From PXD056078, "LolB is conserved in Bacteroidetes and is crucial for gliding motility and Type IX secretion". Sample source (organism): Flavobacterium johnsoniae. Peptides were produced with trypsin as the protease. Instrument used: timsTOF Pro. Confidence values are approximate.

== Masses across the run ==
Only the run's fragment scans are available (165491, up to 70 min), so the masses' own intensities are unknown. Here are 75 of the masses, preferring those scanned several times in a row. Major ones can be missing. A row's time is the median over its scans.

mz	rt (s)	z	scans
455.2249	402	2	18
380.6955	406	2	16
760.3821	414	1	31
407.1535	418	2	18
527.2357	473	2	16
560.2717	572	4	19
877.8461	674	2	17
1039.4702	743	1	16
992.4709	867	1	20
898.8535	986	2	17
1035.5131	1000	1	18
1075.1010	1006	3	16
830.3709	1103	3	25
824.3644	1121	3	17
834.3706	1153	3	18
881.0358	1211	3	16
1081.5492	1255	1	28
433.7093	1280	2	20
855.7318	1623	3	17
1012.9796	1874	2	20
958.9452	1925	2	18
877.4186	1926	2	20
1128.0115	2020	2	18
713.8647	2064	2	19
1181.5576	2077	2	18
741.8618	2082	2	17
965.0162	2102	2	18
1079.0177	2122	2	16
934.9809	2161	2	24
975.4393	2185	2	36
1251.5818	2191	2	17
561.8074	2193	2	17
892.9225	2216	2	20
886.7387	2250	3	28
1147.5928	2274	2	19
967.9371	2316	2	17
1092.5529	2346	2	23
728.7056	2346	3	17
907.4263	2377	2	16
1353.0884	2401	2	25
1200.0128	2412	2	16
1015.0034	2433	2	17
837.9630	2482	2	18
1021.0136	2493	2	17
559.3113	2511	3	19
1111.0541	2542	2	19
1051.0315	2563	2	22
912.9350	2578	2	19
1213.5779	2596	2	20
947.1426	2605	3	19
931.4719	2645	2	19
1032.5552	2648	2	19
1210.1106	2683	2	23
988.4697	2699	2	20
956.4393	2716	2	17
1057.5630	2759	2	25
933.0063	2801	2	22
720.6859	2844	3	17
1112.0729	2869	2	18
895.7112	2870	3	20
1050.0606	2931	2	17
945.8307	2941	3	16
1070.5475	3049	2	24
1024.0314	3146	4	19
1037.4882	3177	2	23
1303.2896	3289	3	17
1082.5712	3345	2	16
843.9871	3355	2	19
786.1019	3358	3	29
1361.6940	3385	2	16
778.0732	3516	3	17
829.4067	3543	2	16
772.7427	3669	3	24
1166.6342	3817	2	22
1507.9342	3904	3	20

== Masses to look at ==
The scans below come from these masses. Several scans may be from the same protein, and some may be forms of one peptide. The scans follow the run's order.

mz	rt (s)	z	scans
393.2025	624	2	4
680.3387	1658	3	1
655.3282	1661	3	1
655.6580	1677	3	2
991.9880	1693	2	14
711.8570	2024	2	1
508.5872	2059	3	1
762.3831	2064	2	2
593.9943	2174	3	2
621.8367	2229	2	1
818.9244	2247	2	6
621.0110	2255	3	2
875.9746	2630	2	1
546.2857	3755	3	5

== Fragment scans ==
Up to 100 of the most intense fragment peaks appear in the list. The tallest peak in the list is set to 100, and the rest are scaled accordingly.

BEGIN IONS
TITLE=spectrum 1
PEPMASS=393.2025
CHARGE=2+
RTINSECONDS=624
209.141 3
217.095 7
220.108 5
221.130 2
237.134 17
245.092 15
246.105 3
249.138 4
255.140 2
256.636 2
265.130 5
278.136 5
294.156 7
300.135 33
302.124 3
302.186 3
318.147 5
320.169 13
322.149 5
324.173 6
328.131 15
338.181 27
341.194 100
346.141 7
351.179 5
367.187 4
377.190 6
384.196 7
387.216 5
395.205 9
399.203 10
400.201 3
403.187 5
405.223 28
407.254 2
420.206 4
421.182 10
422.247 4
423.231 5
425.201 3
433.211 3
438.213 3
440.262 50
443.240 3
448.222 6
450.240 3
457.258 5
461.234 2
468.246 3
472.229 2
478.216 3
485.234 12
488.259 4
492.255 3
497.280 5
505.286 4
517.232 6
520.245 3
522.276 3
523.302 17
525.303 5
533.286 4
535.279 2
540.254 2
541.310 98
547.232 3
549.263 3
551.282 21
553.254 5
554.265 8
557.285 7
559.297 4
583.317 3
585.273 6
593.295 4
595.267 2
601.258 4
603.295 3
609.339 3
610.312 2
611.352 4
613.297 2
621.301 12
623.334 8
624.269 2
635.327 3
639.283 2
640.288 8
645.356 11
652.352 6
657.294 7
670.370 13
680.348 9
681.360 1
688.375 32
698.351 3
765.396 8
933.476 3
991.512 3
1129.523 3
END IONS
Shortlist:
#1 N[Ammonia-loss]FTVHGK: 0.90
Source protein: Outer membrane protein beta-barrel domain-containing protein (Fjoh_1311, A5FKD0)
Explained peaks: 341.194 (y3); 440.262 (y4); 541.310 (y5); 688.375 (y6); 245.092 (b2); 346.141 (b3); 639.283 (b6); 423.231 (y4-NH3); 523.302 (y5-H2O); 670.370 (y6-H2O); 328.131 (b3-H2O); 217.095 (a2); 318.147 (a3); 384.196 (parent-H2O++); 209.141 (VH-CO internal); 237.134 (VH internal); 294.156 (VHG internal); 338.181 (TVH internal); 395.205 (TVHG internal)

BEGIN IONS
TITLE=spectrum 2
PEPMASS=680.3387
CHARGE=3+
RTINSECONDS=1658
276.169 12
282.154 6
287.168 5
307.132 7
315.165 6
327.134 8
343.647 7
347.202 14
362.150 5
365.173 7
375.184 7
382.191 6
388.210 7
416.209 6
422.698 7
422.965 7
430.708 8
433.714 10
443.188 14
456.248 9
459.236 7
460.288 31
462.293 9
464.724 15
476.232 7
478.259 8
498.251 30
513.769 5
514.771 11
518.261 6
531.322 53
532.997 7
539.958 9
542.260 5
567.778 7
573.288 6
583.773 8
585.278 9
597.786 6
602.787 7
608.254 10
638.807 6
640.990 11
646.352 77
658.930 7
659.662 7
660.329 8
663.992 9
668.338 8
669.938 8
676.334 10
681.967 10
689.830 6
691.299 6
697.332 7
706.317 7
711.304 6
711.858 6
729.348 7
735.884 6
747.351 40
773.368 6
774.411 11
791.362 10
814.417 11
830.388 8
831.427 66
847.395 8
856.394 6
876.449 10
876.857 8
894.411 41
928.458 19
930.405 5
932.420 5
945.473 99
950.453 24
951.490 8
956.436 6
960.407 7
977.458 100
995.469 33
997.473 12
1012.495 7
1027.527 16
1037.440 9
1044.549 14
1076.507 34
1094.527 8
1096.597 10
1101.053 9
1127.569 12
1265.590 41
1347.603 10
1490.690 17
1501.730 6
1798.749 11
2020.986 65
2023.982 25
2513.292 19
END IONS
Shortlist:
#1 TK[Carbamidomethyl]ETTEFTVNGQDALATR: 0.70
Source protein: Outer membrane protein beta-barrel domain-containing protein (Fjoh_1311, A5FKD0), if the peptide is right
Explained peaks: 276.169 (y2); 347.202 (y3); 460.288 (y4); 531.322 (y5); 646.352 (y6); 774.411 (y7); 831.427 (y8); 945.473 (y9); 1044.549 (y10); 573.288 (y11++); 287.168 (b2); 416.209 (b3); 747.351 (b6); 894.411 (b7); 995.469 (b8); 1094.527 (b9); 1265.590 (b11); 697.332 (b12++); 315.165 (y6-NH3++); 814.417 (y8-NH3); 928.458 (y9-NH3); 464.724 (y9-NH3++); 1027.527 (y10-NH3); 513.769 (y10-H2O++); 1127.569 (y11-H2O); 729.348 (b6-H2O); 365.173 (b6-H2O++); 977.458 (b8-H2O); 1076.507 (b9-H2O); 1490.690 (b13-H2O)

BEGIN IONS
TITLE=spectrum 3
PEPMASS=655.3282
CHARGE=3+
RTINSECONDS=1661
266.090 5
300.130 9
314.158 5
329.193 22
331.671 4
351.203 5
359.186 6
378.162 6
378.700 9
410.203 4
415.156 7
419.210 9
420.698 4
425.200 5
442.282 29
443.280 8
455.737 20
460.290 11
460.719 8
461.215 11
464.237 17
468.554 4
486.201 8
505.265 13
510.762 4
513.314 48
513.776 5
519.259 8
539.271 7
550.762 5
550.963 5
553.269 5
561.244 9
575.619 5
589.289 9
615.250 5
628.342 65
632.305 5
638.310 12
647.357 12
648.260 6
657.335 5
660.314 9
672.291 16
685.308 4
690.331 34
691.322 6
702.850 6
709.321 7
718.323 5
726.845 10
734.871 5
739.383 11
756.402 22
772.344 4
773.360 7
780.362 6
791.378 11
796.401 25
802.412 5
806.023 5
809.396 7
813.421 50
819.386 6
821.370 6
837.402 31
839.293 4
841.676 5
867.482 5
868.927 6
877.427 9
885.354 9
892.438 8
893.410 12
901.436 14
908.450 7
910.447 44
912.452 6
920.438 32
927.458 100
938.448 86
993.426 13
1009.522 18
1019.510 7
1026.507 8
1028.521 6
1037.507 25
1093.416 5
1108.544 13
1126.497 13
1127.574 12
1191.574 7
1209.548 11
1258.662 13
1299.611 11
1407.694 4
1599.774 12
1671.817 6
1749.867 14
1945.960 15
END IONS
Shortlist:
#1 TKETTEFTVNGQDALAT[Dehydrated]R: 0.85
Source protein: Outer membrane protein beta-barrel domain-containing protein (Fjoh_1311, A5FKD0)
Explained peaks: 329.193 (y3); 442.282 (y4); 513.314 (y5); 628.342 (y6); 756.402 (y7); 378.700 (y7++); 813.421 (y8); 927.458 (y9); 464.237 (y9++); 513.776 (y10++); 1127.574 (y11); 359.186 (b3); 690.331 (b6); 837.402 (b7); 419.210 (b7++); 938.448 (b8); 1037.507 (b9); 519.259 (b9++); 739.383 (y7-NH3); 796.401 (y8-NH3); 910.447 (y9-NH3); 1009.522 (y10-NH3); 505.265 (y10-NH3++); 819.386 (b7-H2O); 410.203 (b7-H2O++); 920.438 (b8-H2O); 460.719 (b8-H2O++); 461.215 (b8-NH3++); 1019.510 (b9-H2O); 1191.574 (b11-NH3); 660.314 (b12-NH3++); 809.396 (b15-H2O++); 300.130 (NGQ internal); 415.156 (NGQD internal)

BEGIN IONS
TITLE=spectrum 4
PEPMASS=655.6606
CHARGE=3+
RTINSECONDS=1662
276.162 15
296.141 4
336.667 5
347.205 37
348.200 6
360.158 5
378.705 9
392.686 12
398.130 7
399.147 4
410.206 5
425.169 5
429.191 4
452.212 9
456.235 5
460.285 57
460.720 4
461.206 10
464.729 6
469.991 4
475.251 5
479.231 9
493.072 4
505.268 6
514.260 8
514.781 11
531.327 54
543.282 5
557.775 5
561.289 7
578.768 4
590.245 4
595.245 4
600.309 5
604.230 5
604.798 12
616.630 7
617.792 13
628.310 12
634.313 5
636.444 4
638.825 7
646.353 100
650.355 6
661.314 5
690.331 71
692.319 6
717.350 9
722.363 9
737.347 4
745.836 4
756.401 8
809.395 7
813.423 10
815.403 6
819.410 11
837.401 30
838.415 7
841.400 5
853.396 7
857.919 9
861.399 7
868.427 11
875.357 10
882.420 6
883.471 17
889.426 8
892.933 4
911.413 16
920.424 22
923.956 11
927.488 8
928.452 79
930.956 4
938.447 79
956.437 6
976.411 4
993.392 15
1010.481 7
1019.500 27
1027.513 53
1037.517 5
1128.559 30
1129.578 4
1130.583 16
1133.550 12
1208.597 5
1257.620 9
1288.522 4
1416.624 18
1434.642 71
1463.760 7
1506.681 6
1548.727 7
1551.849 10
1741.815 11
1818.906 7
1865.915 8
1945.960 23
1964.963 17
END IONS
Shortlist: no confident match

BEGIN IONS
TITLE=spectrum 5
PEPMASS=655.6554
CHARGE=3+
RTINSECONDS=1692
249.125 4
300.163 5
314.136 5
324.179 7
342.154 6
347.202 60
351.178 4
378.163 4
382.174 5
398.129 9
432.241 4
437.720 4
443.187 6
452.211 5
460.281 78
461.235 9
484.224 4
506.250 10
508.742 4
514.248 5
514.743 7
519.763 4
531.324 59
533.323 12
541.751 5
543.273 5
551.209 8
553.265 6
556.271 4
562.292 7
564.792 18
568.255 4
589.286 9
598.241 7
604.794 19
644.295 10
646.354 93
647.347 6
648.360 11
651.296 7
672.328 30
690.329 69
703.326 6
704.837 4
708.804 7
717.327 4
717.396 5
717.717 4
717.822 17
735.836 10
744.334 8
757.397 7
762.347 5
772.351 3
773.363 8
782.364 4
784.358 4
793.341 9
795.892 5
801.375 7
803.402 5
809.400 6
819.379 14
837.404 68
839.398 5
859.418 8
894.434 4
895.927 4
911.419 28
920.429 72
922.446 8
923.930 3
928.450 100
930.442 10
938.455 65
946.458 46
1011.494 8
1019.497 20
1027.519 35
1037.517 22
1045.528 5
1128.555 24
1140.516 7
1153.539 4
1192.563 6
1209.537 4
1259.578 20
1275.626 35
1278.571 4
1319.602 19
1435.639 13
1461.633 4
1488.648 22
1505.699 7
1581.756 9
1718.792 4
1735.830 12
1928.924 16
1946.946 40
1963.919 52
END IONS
Against scan 3, the neutral mass is about 0.98 Da heavier. The peaks in common include scan 3's b6, b7, b8 and b9. Moved by the same mass: that scan's y7 to 757.397, y9 to 928.450, y11 to 1128.555.
Shortlist:
#1 TKETTEFTVNGQ[Ammonia-loss]DALATR: 0.70
Source protein: Outer membrane protein beta-barrel domain-containing protein (Fjoh_1311, A5FKD0), if the peptide is right
Explained peaks: 347.202 (y3); 460.281 (y4); 531.324 (y5); 646.354 (y6); 757.397 (y7); 928.450 (y9); 1027.519 (y10); 1128.555 (y11); 564.792 (y11++); 1275.626 (y12); 1735.830 (y16); 690.329 (b6); 837.404 (b7); 938.455 (b8); 1037.517 (b9); 604.794 (b11++); 1319.602 (b12); 717.822 (b13++); 1505.699 (b14); 895.927 (b17++); 911.419 (y9-NH3); 556.271 (y11-NH3++); 1718.792 (y16-NH3); 859.418 (y16-H2O++); 923.930 (y17-NH3++); 543.273 (b5-H2O); 672.328 (b6-H2O); 819.379 (b7-H2O); 920.429 (b8-H2O); 1019.497 (b9-H2O); 651.296 (b12-H2O++); 708.804 (b13-H2O++); 1488.648 (b14-NH3); 744.334 (b14-H2O++); 801.375 (b15-NH3++); 809.400 (a7); 249.125 (FT internal); 382.174 (VNGQ[Ammonia-loss] internal); 398.129 (NGQ[Ammonia-loss]D internal)

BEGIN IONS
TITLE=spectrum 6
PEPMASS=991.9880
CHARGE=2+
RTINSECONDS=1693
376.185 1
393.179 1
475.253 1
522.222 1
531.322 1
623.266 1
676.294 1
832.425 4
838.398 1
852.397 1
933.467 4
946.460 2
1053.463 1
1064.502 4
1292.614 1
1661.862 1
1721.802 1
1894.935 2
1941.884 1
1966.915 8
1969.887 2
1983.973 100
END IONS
Shortlist:
#1 TKETTEFTVNGQ[Deamidated]DALATR: 0.40
#2 TKETTEFTVN[Deamidated]GQDALATR: 0.15
The peaks do not settle the modification site.
Source protein: Outer membrane protein beta-barrel domain-containing protein (Fjoh_1311, A5FKD0), if the peptide is right
Explained peaks for the leading candidate: 531.322 (y5); 832.425 (y8); 946.460 (y9)

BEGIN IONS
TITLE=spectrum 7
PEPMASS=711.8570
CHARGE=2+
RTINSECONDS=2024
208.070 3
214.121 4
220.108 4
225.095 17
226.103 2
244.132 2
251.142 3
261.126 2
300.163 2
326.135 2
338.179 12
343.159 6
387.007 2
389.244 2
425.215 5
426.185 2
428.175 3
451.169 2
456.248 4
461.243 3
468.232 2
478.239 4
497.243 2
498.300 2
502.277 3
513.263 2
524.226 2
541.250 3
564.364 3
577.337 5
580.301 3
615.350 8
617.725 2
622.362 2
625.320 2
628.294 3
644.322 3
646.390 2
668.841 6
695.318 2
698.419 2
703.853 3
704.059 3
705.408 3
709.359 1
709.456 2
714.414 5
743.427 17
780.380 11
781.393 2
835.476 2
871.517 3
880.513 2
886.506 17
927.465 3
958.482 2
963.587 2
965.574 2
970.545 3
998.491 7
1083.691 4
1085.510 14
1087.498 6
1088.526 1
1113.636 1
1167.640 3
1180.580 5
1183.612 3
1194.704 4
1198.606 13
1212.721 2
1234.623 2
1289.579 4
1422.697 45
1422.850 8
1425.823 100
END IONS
Shortlist:
#1 SHLSAFAELEYR: 0.99
Source protein: Outer membrane protein beta-barrel domain-containing protein (Fjoh_1311, A5FKD0)
Explained peaks: 580.301 (y4); 709.359 (y5); 780.380 (y6); 927.465 (y7); 998.491 (y8); 1198.606 (y10); 225.095 (b2); 338.179 (b3); 425.215 (b4); 1085.510 (b10); 1180.580 (y10-H2O); 478.239 (b5-H2O); 625.320 (b6-H2O); 1422.697 (parent)

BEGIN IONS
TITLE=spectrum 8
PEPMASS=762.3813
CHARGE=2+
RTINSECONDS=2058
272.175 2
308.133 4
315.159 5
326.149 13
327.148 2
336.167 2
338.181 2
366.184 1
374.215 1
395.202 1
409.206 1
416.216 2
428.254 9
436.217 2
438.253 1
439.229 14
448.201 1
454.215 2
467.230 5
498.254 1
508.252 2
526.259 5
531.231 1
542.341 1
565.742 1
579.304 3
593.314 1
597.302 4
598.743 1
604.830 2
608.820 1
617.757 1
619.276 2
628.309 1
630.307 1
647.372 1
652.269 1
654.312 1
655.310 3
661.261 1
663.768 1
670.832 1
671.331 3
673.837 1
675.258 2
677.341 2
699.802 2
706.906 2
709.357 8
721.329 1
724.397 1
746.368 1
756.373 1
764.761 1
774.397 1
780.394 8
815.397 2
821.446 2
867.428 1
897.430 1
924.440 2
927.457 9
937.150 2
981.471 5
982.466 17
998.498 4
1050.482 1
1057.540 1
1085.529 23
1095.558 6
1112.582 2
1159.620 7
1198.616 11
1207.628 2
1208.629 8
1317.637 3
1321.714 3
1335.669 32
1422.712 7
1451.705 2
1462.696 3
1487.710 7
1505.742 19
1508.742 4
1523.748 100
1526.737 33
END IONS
Against scan 7, the neutral mass is about 101.05 Da heavier. The peaks in common include scan 7's y5, y6, y7, y8 and y10. Shifted by that mass: scan 7's b2 to 326.149 (b3 here), b3 to 439.229 (b4 here), b4 to 526.259 (b5 here).
Shortlist:
#1 TSHLSAFAELEYR: 0.99
Source protein: Outer membrane protein beta-barrel domain-containing protein (Fjoh_1311, A5FKD0)
Explained peaks: 338.181 (y2); 467.230 (y3); 709.357 (y5); 780.394 (y6); 927.457 (y7); 998.498 (y8); 1085.529 (y9); 1198.616 (y10); 1335.669 (y11); 1422.712 (y12); 326.149 (b3); 439.229 (b4); 526.259 (b5); 597.302 (b6); 815.397 (b8); 1057.540 (b10); 981.471 (y8-NH3); 1317.637 (y11-H2O); 308.133 (b3-H2O); 508.252 (b5-H2O); 1523.748 (parent)

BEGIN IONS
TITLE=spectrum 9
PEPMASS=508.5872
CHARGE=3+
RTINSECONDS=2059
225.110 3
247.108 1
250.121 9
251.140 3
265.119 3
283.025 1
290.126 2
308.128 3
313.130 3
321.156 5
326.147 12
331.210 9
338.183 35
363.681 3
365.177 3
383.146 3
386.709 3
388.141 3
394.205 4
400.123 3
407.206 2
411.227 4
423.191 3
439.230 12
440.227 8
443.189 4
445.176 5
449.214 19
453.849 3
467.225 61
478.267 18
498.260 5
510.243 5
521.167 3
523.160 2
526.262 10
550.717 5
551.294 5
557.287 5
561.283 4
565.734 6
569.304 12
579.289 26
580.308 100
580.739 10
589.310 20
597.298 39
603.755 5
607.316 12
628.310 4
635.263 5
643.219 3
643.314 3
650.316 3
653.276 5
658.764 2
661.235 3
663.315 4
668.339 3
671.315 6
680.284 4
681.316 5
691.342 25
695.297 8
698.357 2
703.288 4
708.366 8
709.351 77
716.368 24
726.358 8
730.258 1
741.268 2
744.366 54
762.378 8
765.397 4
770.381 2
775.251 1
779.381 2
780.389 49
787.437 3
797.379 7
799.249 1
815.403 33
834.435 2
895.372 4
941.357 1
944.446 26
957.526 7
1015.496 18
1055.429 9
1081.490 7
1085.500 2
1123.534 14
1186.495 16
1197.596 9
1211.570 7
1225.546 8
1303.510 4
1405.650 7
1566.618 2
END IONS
Same neutral mass as scan 8, at another charge and at about the same time. The peaks in common include that scan's b4, b5, b6, b8, y2, y3, y5 and y6.
Shortlist:
#1 TSHLSAFAELEYR: 0.99
Source protein: Outer membrane protein beta-barrel domain-containing protein (Fjoh_1311, A5FKD0)
Explained peaks: 338.183 (y2); 467.225 (y3); 580.308 (y4); 709.351 (y5); 780.389 (y6); 668.339 (y11++); 326.147 (b3); 439.230 (b4); 526.262 (b5); 597.298 (b6); 744.366 (b7); 815.403 (b8); 944.446 (b9); 321.156 (y2-NH3); 449.214 (y3-H2O); 225.110 (y3-H2O++); 691.342 (y5-H2O); 762.378 (y6-H2O); 579.289 (b6-H2O); 726.358 (b7-H2O); 363.681 (b7-H2O++); 569.304 (a6); 716.368 (a7)

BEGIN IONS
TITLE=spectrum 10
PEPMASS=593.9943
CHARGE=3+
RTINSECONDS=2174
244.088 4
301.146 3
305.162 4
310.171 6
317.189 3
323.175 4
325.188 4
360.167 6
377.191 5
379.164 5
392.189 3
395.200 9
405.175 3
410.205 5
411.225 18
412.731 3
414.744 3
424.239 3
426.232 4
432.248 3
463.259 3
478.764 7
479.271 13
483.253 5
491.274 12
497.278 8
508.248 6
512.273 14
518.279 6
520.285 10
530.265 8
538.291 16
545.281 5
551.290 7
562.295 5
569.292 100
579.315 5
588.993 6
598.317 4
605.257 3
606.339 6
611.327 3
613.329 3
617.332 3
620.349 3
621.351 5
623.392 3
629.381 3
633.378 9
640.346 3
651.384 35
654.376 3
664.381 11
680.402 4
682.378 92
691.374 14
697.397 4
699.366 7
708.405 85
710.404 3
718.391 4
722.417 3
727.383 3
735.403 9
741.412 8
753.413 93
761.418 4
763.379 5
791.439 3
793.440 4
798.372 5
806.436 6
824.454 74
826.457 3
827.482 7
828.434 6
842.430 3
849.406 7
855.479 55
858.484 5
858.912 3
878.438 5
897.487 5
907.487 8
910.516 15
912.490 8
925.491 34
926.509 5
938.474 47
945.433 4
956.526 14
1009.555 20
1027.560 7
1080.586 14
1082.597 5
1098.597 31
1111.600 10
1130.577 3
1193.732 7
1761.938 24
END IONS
Shortlist:
#1 KPNPTIGFTAALGTTYK: 0.99
Source protein: Outer membrane protein beta-barrel domain-containing protein (Fjoh_1311, A5FKD0)
Explained peaks: 411.225 (y3); 512.273 (y4); 569.292 (y5); 682.378 (y6); 753.413 (y7); 824.454 (y8); 412.731 (y8++); 925.491 (y9); 463.259 (y9++); 651.384 (b6); 708.405 (b7); 855.479 (b8); 956.526 (b9); 478.764 (b9++); 1027.560 (b10); 1098.597 (b11); 606.339 (b12++); 551.290 (y5-H2O); 735.403 (y7-H2O); 806.436 (y8-H2O); 907.487 (y9-H2O); 613.329 (y12-NH3++); 323.175 (b3-NH3); 520.285 (b5-H2O); 633.378 (b6-H2O); 317.189 (b6-H2O++); 691.374 (b7-NH3); 1009.555 (b10-H2O); 1080.586 (b11-H2O); 727.383 (b15-NH3++); 623.392 (a6); 827.482 (a8); 410.205 (PNPT internal); 617.332 (PTIGFT internal)

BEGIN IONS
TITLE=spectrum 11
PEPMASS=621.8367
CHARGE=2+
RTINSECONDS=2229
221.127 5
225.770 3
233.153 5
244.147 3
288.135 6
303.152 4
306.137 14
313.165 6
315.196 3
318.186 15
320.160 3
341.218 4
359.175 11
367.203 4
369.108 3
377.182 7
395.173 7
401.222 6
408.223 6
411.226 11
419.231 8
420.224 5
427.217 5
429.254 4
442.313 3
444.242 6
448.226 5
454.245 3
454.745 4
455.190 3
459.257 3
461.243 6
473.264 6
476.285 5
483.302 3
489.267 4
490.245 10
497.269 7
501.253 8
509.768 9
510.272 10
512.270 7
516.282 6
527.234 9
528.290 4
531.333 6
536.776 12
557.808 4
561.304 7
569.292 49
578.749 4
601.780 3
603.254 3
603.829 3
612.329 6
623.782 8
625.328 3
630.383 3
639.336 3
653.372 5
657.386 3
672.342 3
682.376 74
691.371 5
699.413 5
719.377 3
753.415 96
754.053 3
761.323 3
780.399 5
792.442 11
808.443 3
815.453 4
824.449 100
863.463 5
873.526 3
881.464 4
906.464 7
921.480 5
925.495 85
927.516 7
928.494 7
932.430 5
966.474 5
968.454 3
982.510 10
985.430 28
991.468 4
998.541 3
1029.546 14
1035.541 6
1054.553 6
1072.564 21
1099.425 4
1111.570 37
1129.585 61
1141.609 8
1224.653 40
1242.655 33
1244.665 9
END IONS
Compared with scan 10, this peptide measures about 537.30 Da lighter. The peaks in common include that scan's y3, y4, y5, y6, y7, y8 and y9. Moved by the same mass: that scan's b8 to 318.186 (b3 here), b9 to 419.231 (b4 here), b11 to 561.304 (b6 here).
Shortlist:
#1 IGFTAALGTTYK: 0.99
Source protein: Outer membrane protein beta-barrel domain-containing protein (Fjoh_1311, A5FKD0)
Explained peaks: 411.226 (y3); 512.270 (y4); 569.292 (y5); 682.376 (y6); 753.415 (y7); 824.449 (y8); 925.495 (y9); 1072.564 (y10); 1129.585 (y11); 318.186 (b3); 419.231 (b4); 561.304 (b6); 454.245 (y9-H2O++); 454.745 (y9-NH3++); 1054.553 (y10-H2O); 1111.570 (y11-H2O); 401.222 (b4-H2O); 320.160 (FTA internal); 377.182 (GFTA internal)

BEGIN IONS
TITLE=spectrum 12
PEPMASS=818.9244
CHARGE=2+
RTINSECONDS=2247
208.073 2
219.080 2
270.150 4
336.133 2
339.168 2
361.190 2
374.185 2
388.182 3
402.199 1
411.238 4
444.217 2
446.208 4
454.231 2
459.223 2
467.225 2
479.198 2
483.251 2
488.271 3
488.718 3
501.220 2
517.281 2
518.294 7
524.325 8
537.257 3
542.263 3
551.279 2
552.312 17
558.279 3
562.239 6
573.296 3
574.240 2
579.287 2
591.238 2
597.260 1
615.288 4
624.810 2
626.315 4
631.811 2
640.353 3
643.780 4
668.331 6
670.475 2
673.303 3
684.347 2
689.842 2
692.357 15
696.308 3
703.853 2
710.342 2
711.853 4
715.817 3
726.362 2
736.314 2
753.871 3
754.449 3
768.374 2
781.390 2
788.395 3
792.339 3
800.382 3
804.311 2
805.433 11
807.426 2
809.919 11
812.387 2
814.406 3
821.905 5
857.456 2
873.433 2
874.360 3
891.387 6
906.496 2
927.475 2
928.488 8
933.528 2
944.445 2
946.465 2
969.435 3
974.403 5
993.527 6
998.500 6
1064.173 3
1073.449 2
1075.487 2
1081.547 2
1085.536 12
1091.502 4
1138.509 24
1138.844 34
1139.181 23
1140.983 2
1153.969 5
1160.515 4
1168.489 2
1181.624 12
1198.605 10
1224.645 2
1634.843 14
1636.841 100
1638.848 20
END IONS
Against scan 8, the neutral mass is about 113.09 Da heavier. Shared peaks include scan 8's y3, y7, y8, y9 and y10. Moved by the same mass: scan 8's b4 to 552.312 (b5 here), b8 to 928.488 (b9 here).
Shortlist:
#1 LTSHLSAFAELEYR: 0.90
Source protein: Outer membrane protein beta-barrel domain-containing protein (Fjoh_1311, A5FKD0)
Explained peaks: 467.225 (y3); 927.475 (y7); 998.500 (y8); 1085.536 (y9); 1198.605 (y10); 668.331 (y11++); 711.853 (y12++); 552.312 (b5); 857.456 (b8); 928.488 (b9); 753.871 (y13-NH3++); 809.919 (parent-H2O++); 1636.841 (parent)

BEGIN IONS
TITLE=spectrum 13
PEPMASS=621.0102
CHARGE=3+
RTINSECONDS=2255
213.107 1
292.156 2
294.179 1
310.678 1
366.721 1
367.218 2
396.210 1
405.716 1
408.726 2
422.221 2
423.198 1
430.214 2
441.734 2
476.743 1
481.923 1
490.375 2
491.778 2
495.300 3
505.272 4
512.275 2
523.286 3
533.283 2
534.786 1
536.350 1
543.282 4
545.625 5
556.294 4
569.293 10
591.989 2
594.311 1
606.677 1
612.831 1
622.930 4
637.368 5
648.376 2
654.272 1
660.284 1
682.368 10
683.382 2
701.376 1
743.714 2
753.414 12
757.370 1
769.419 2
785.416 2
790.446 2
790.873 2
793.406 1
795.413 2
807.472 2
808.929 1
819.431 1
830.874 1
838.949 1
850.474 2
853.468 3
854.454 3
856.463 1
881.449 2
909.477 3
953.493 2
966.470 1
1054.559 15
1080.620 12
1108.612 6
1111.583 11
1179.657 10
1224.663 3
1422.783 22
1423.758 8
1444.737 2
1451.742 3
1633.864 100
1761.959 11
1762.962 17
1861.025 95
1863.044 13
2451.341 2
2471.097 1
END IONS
Against scan 10, the neutral mass is about 81.05 Da heavier. The peaks in common include that scan's y4, y5 and y7. Shifted by that mass: that scan's b10 to 1108.612 (b11 here), b11 to 1179.657 (b12 here).
Shortlist:
#1 VKPNPTIGFT[Dehydrated]AALGTTYK: 0.85
Source protein: Outer membrane protein beta-barrel domain-containing protein (Fjoh_1311, A5FKD0)
Explained peaks: 512.275 (y4); 569.293 (y5); 753.414 (y7); 1054.559 (y10); 1111.583 (y11); 556.294 (y11++); 1224.663 (y12); 612.831 (y12++); 1422.783 (y14); 1633.864 (y16); 1761.959 (y17); 637.368 (b6); 807.472 (b8); 1108.612 (b11); 1179.657 (b12); 808.929 (y16-NH3++); 310.678 (b6-NH3++); 366.721 (b7-H2O++); 367.218 (b7-NH3++); 790.446 (b8-NH3); 1080.620 (a11); 1861.025 (parent); 523.286 (PNPTI internal); 1762.962 (y17 isotope)

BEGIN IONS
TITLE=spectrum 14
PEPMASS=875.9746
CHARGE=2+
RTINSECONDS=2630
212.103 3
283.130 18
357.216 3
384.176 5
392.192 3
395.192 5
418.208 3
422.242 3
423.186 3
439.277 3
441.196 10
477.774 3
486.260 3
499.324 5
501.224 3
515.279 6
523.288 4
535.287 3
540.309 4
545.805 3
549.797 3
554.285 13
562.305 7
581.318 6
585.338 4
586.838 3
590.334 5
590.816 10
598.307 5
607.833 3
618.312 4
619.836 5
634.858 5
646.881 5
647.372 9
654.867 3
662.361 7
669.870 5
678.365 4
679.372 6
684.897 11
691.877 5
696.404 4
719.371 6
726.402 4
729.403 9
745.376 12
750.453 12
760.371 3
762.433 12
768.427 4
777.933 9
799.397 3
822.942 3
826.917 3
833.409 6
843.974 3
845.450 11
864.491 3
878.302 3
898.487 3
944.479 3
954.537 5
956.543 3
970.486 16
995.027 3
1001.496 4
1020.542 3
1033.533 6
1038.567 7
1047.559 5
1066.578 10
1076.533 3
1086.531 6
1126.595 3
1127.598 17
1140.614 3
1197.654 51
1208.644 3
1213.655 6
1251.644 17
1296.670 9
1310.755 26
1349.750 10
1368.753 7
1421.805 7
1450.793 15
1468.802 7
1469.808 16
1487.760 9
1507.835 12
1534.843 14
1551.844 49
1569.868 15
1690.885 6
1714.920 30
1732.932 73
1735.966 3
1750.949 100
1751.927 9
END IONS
Shortlist:
#1 VKPNPTIGFTAALGTTY: 0.99
Source protein: Outer membrane protein beta-barrel domain-containing protein (Fjoh_1311, A5FKD0)
Explained peaks: 283.130 (y2); 384.176 (y3); 441.196 (y4); 554.285 (y5); 944.479 (y9); 1001.496 (y10); 750.453 (b7); 954.537 (b9); 477.774 (b9++); 1197.654 (b12); 1310.755 (b13); 1468.802 (b15); 1569.868 (b16); 423.186 (y4-H2O); 422.242 (b4-NH3); 1038.567 (b10-NH3); 590.334 (b12-H2O++); 590.816 (b12-NH3++); 646.881 (b13-H2O++); 647.372 (b13-NH3++); 1349.750 (b14-H2O); 1450.793 (b15-H2O); 726.402 (b15-NH3++); 1551.844 (b16-H2O); 1750.949 (parent); 357.216 (TAAL internal); 523.288 (PNPTI internal)

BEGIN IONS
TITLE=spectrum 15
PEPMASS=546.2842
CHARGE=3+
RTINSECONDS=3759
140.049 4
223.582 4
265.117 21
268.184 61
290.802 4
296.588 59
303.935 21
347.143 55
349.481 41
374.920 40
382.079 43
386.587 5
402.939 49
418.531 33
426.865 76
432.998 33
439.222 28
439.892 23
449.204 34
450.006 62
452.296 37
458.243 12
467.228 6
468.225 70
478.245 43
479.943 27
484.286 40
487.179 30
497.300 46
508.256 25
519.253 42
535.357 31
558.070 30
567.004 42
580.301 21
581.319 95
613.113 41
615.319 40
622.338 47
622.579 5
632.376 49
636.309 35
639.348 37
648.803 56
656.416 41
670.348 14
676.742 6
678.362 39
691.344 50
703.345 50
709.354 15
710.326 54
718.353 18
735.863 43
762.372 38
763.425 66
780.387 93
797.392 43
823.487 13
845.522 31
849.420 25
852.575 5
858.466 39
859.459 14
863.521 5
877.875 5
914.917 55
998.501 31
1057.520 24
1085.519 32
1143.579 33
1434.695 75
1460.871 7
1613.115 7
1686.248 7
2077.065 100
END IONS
The same neutral mass as scan 12, at another charge, but 25 min later. Shared peaks include scan 12's y3, y8 and y9.
Shortlist:
#1 LTSHLSAFAELEYR: 0.99
Source protein: Outer membrane protein beta-barrel domain-containing protein (Fjoh_1311, A5FKD0)
Explained peaks: 467.228 (y3); 580.301 (y4); 709.354 (y5); 780.387 (y6); 998.501 (y8); 1085.519 (y9); 762.372 (y13++); 439.222 (b4); 639.348 (b6); 1057.520 (b10); 691.344 (y5-H2O); 703.345 (y12-NH3++)

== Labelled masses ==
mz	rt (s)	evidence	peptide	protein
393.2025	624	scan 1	N[Ammonia-loss]FTVHGK	Outer membrane protein beta-barrel domain-containing protein (A5FKD0)
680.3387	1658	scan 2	TK[Carbamidomethyl]ETTEFTVNGQDALATR (uncertain)	Outer membrane protein beta-barrel domain-containing protein (A5FKD0), if the peptide is right
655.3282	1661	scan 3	TKETTEFTVNGQDALAT[Dehydrated]R	Outer membrane protein beta-barrel domain-containing protein (A5FKD0)
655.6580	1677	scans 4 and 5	TKETTEFTVNGQ[Ammonia-loss]DALATR (uncertain)	Outer membrane protein beta-barrel domain-containing protein (A5FKD0), if the peptide is right
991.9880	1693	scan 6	TKETTEFTVNGQ[Deamidated]DALATR (only a guess)	Outer membrane protein beta-barrel domain-containing protein (A5FKD0), if the peptide is right
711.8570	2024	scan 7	SHLSAFAELEYR	Outer membrane protein beta-barrel domain-containing protein (A5FKD0)
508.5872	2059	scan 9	TSHLSAFAELEYR	Outer membrane protein beta-barrel domain-containing protein (A5FKD0)
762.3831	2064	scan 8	TSHLSAFAELEYR	Outer membrane protein beta-barrel domain-containing protein (A5FKD0)
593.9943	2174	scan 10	KPNPTIGFTAALGTTYK	Outer membrane protein beta-barrel domain-containing protein (A5FKD0)
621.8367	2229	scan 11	IGFTAALGTTYK	Outer membrane protein beta-barrel domain-containing protein (A5FKD0)
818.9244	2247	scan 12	LTSHLSAFAELEYR	Outer membrane protein beta-barrel domain-containing protein (A5FKD0)
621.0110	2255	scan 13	VKPNPTIGFT[Dehydrated]AALGTTYK	Outer membrane protein beta-barrel domain-containing protein (A5FKD0)
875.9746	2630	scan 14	VKPNPTIGFTAALGTTY	Outer membrane protein beta-barrel domain-containing protein (A5FKD0)
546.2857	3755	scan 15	LTSHLSAFAELEYR	Outer membrane protein beta-barrel domain-containing protein (A5FKD0)

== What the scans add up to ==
- Scans 1, 3, 7, 8, 9, 10, 11, 12, 13, 14 and 15: 9 peptides of Outer membrane protein beta-barrel domain-containing protein (Fjoh_1311, A5FKD0). These scans cover residues 197-253 of its 308 residues. Scans 2, 5 and 6 may belong here too.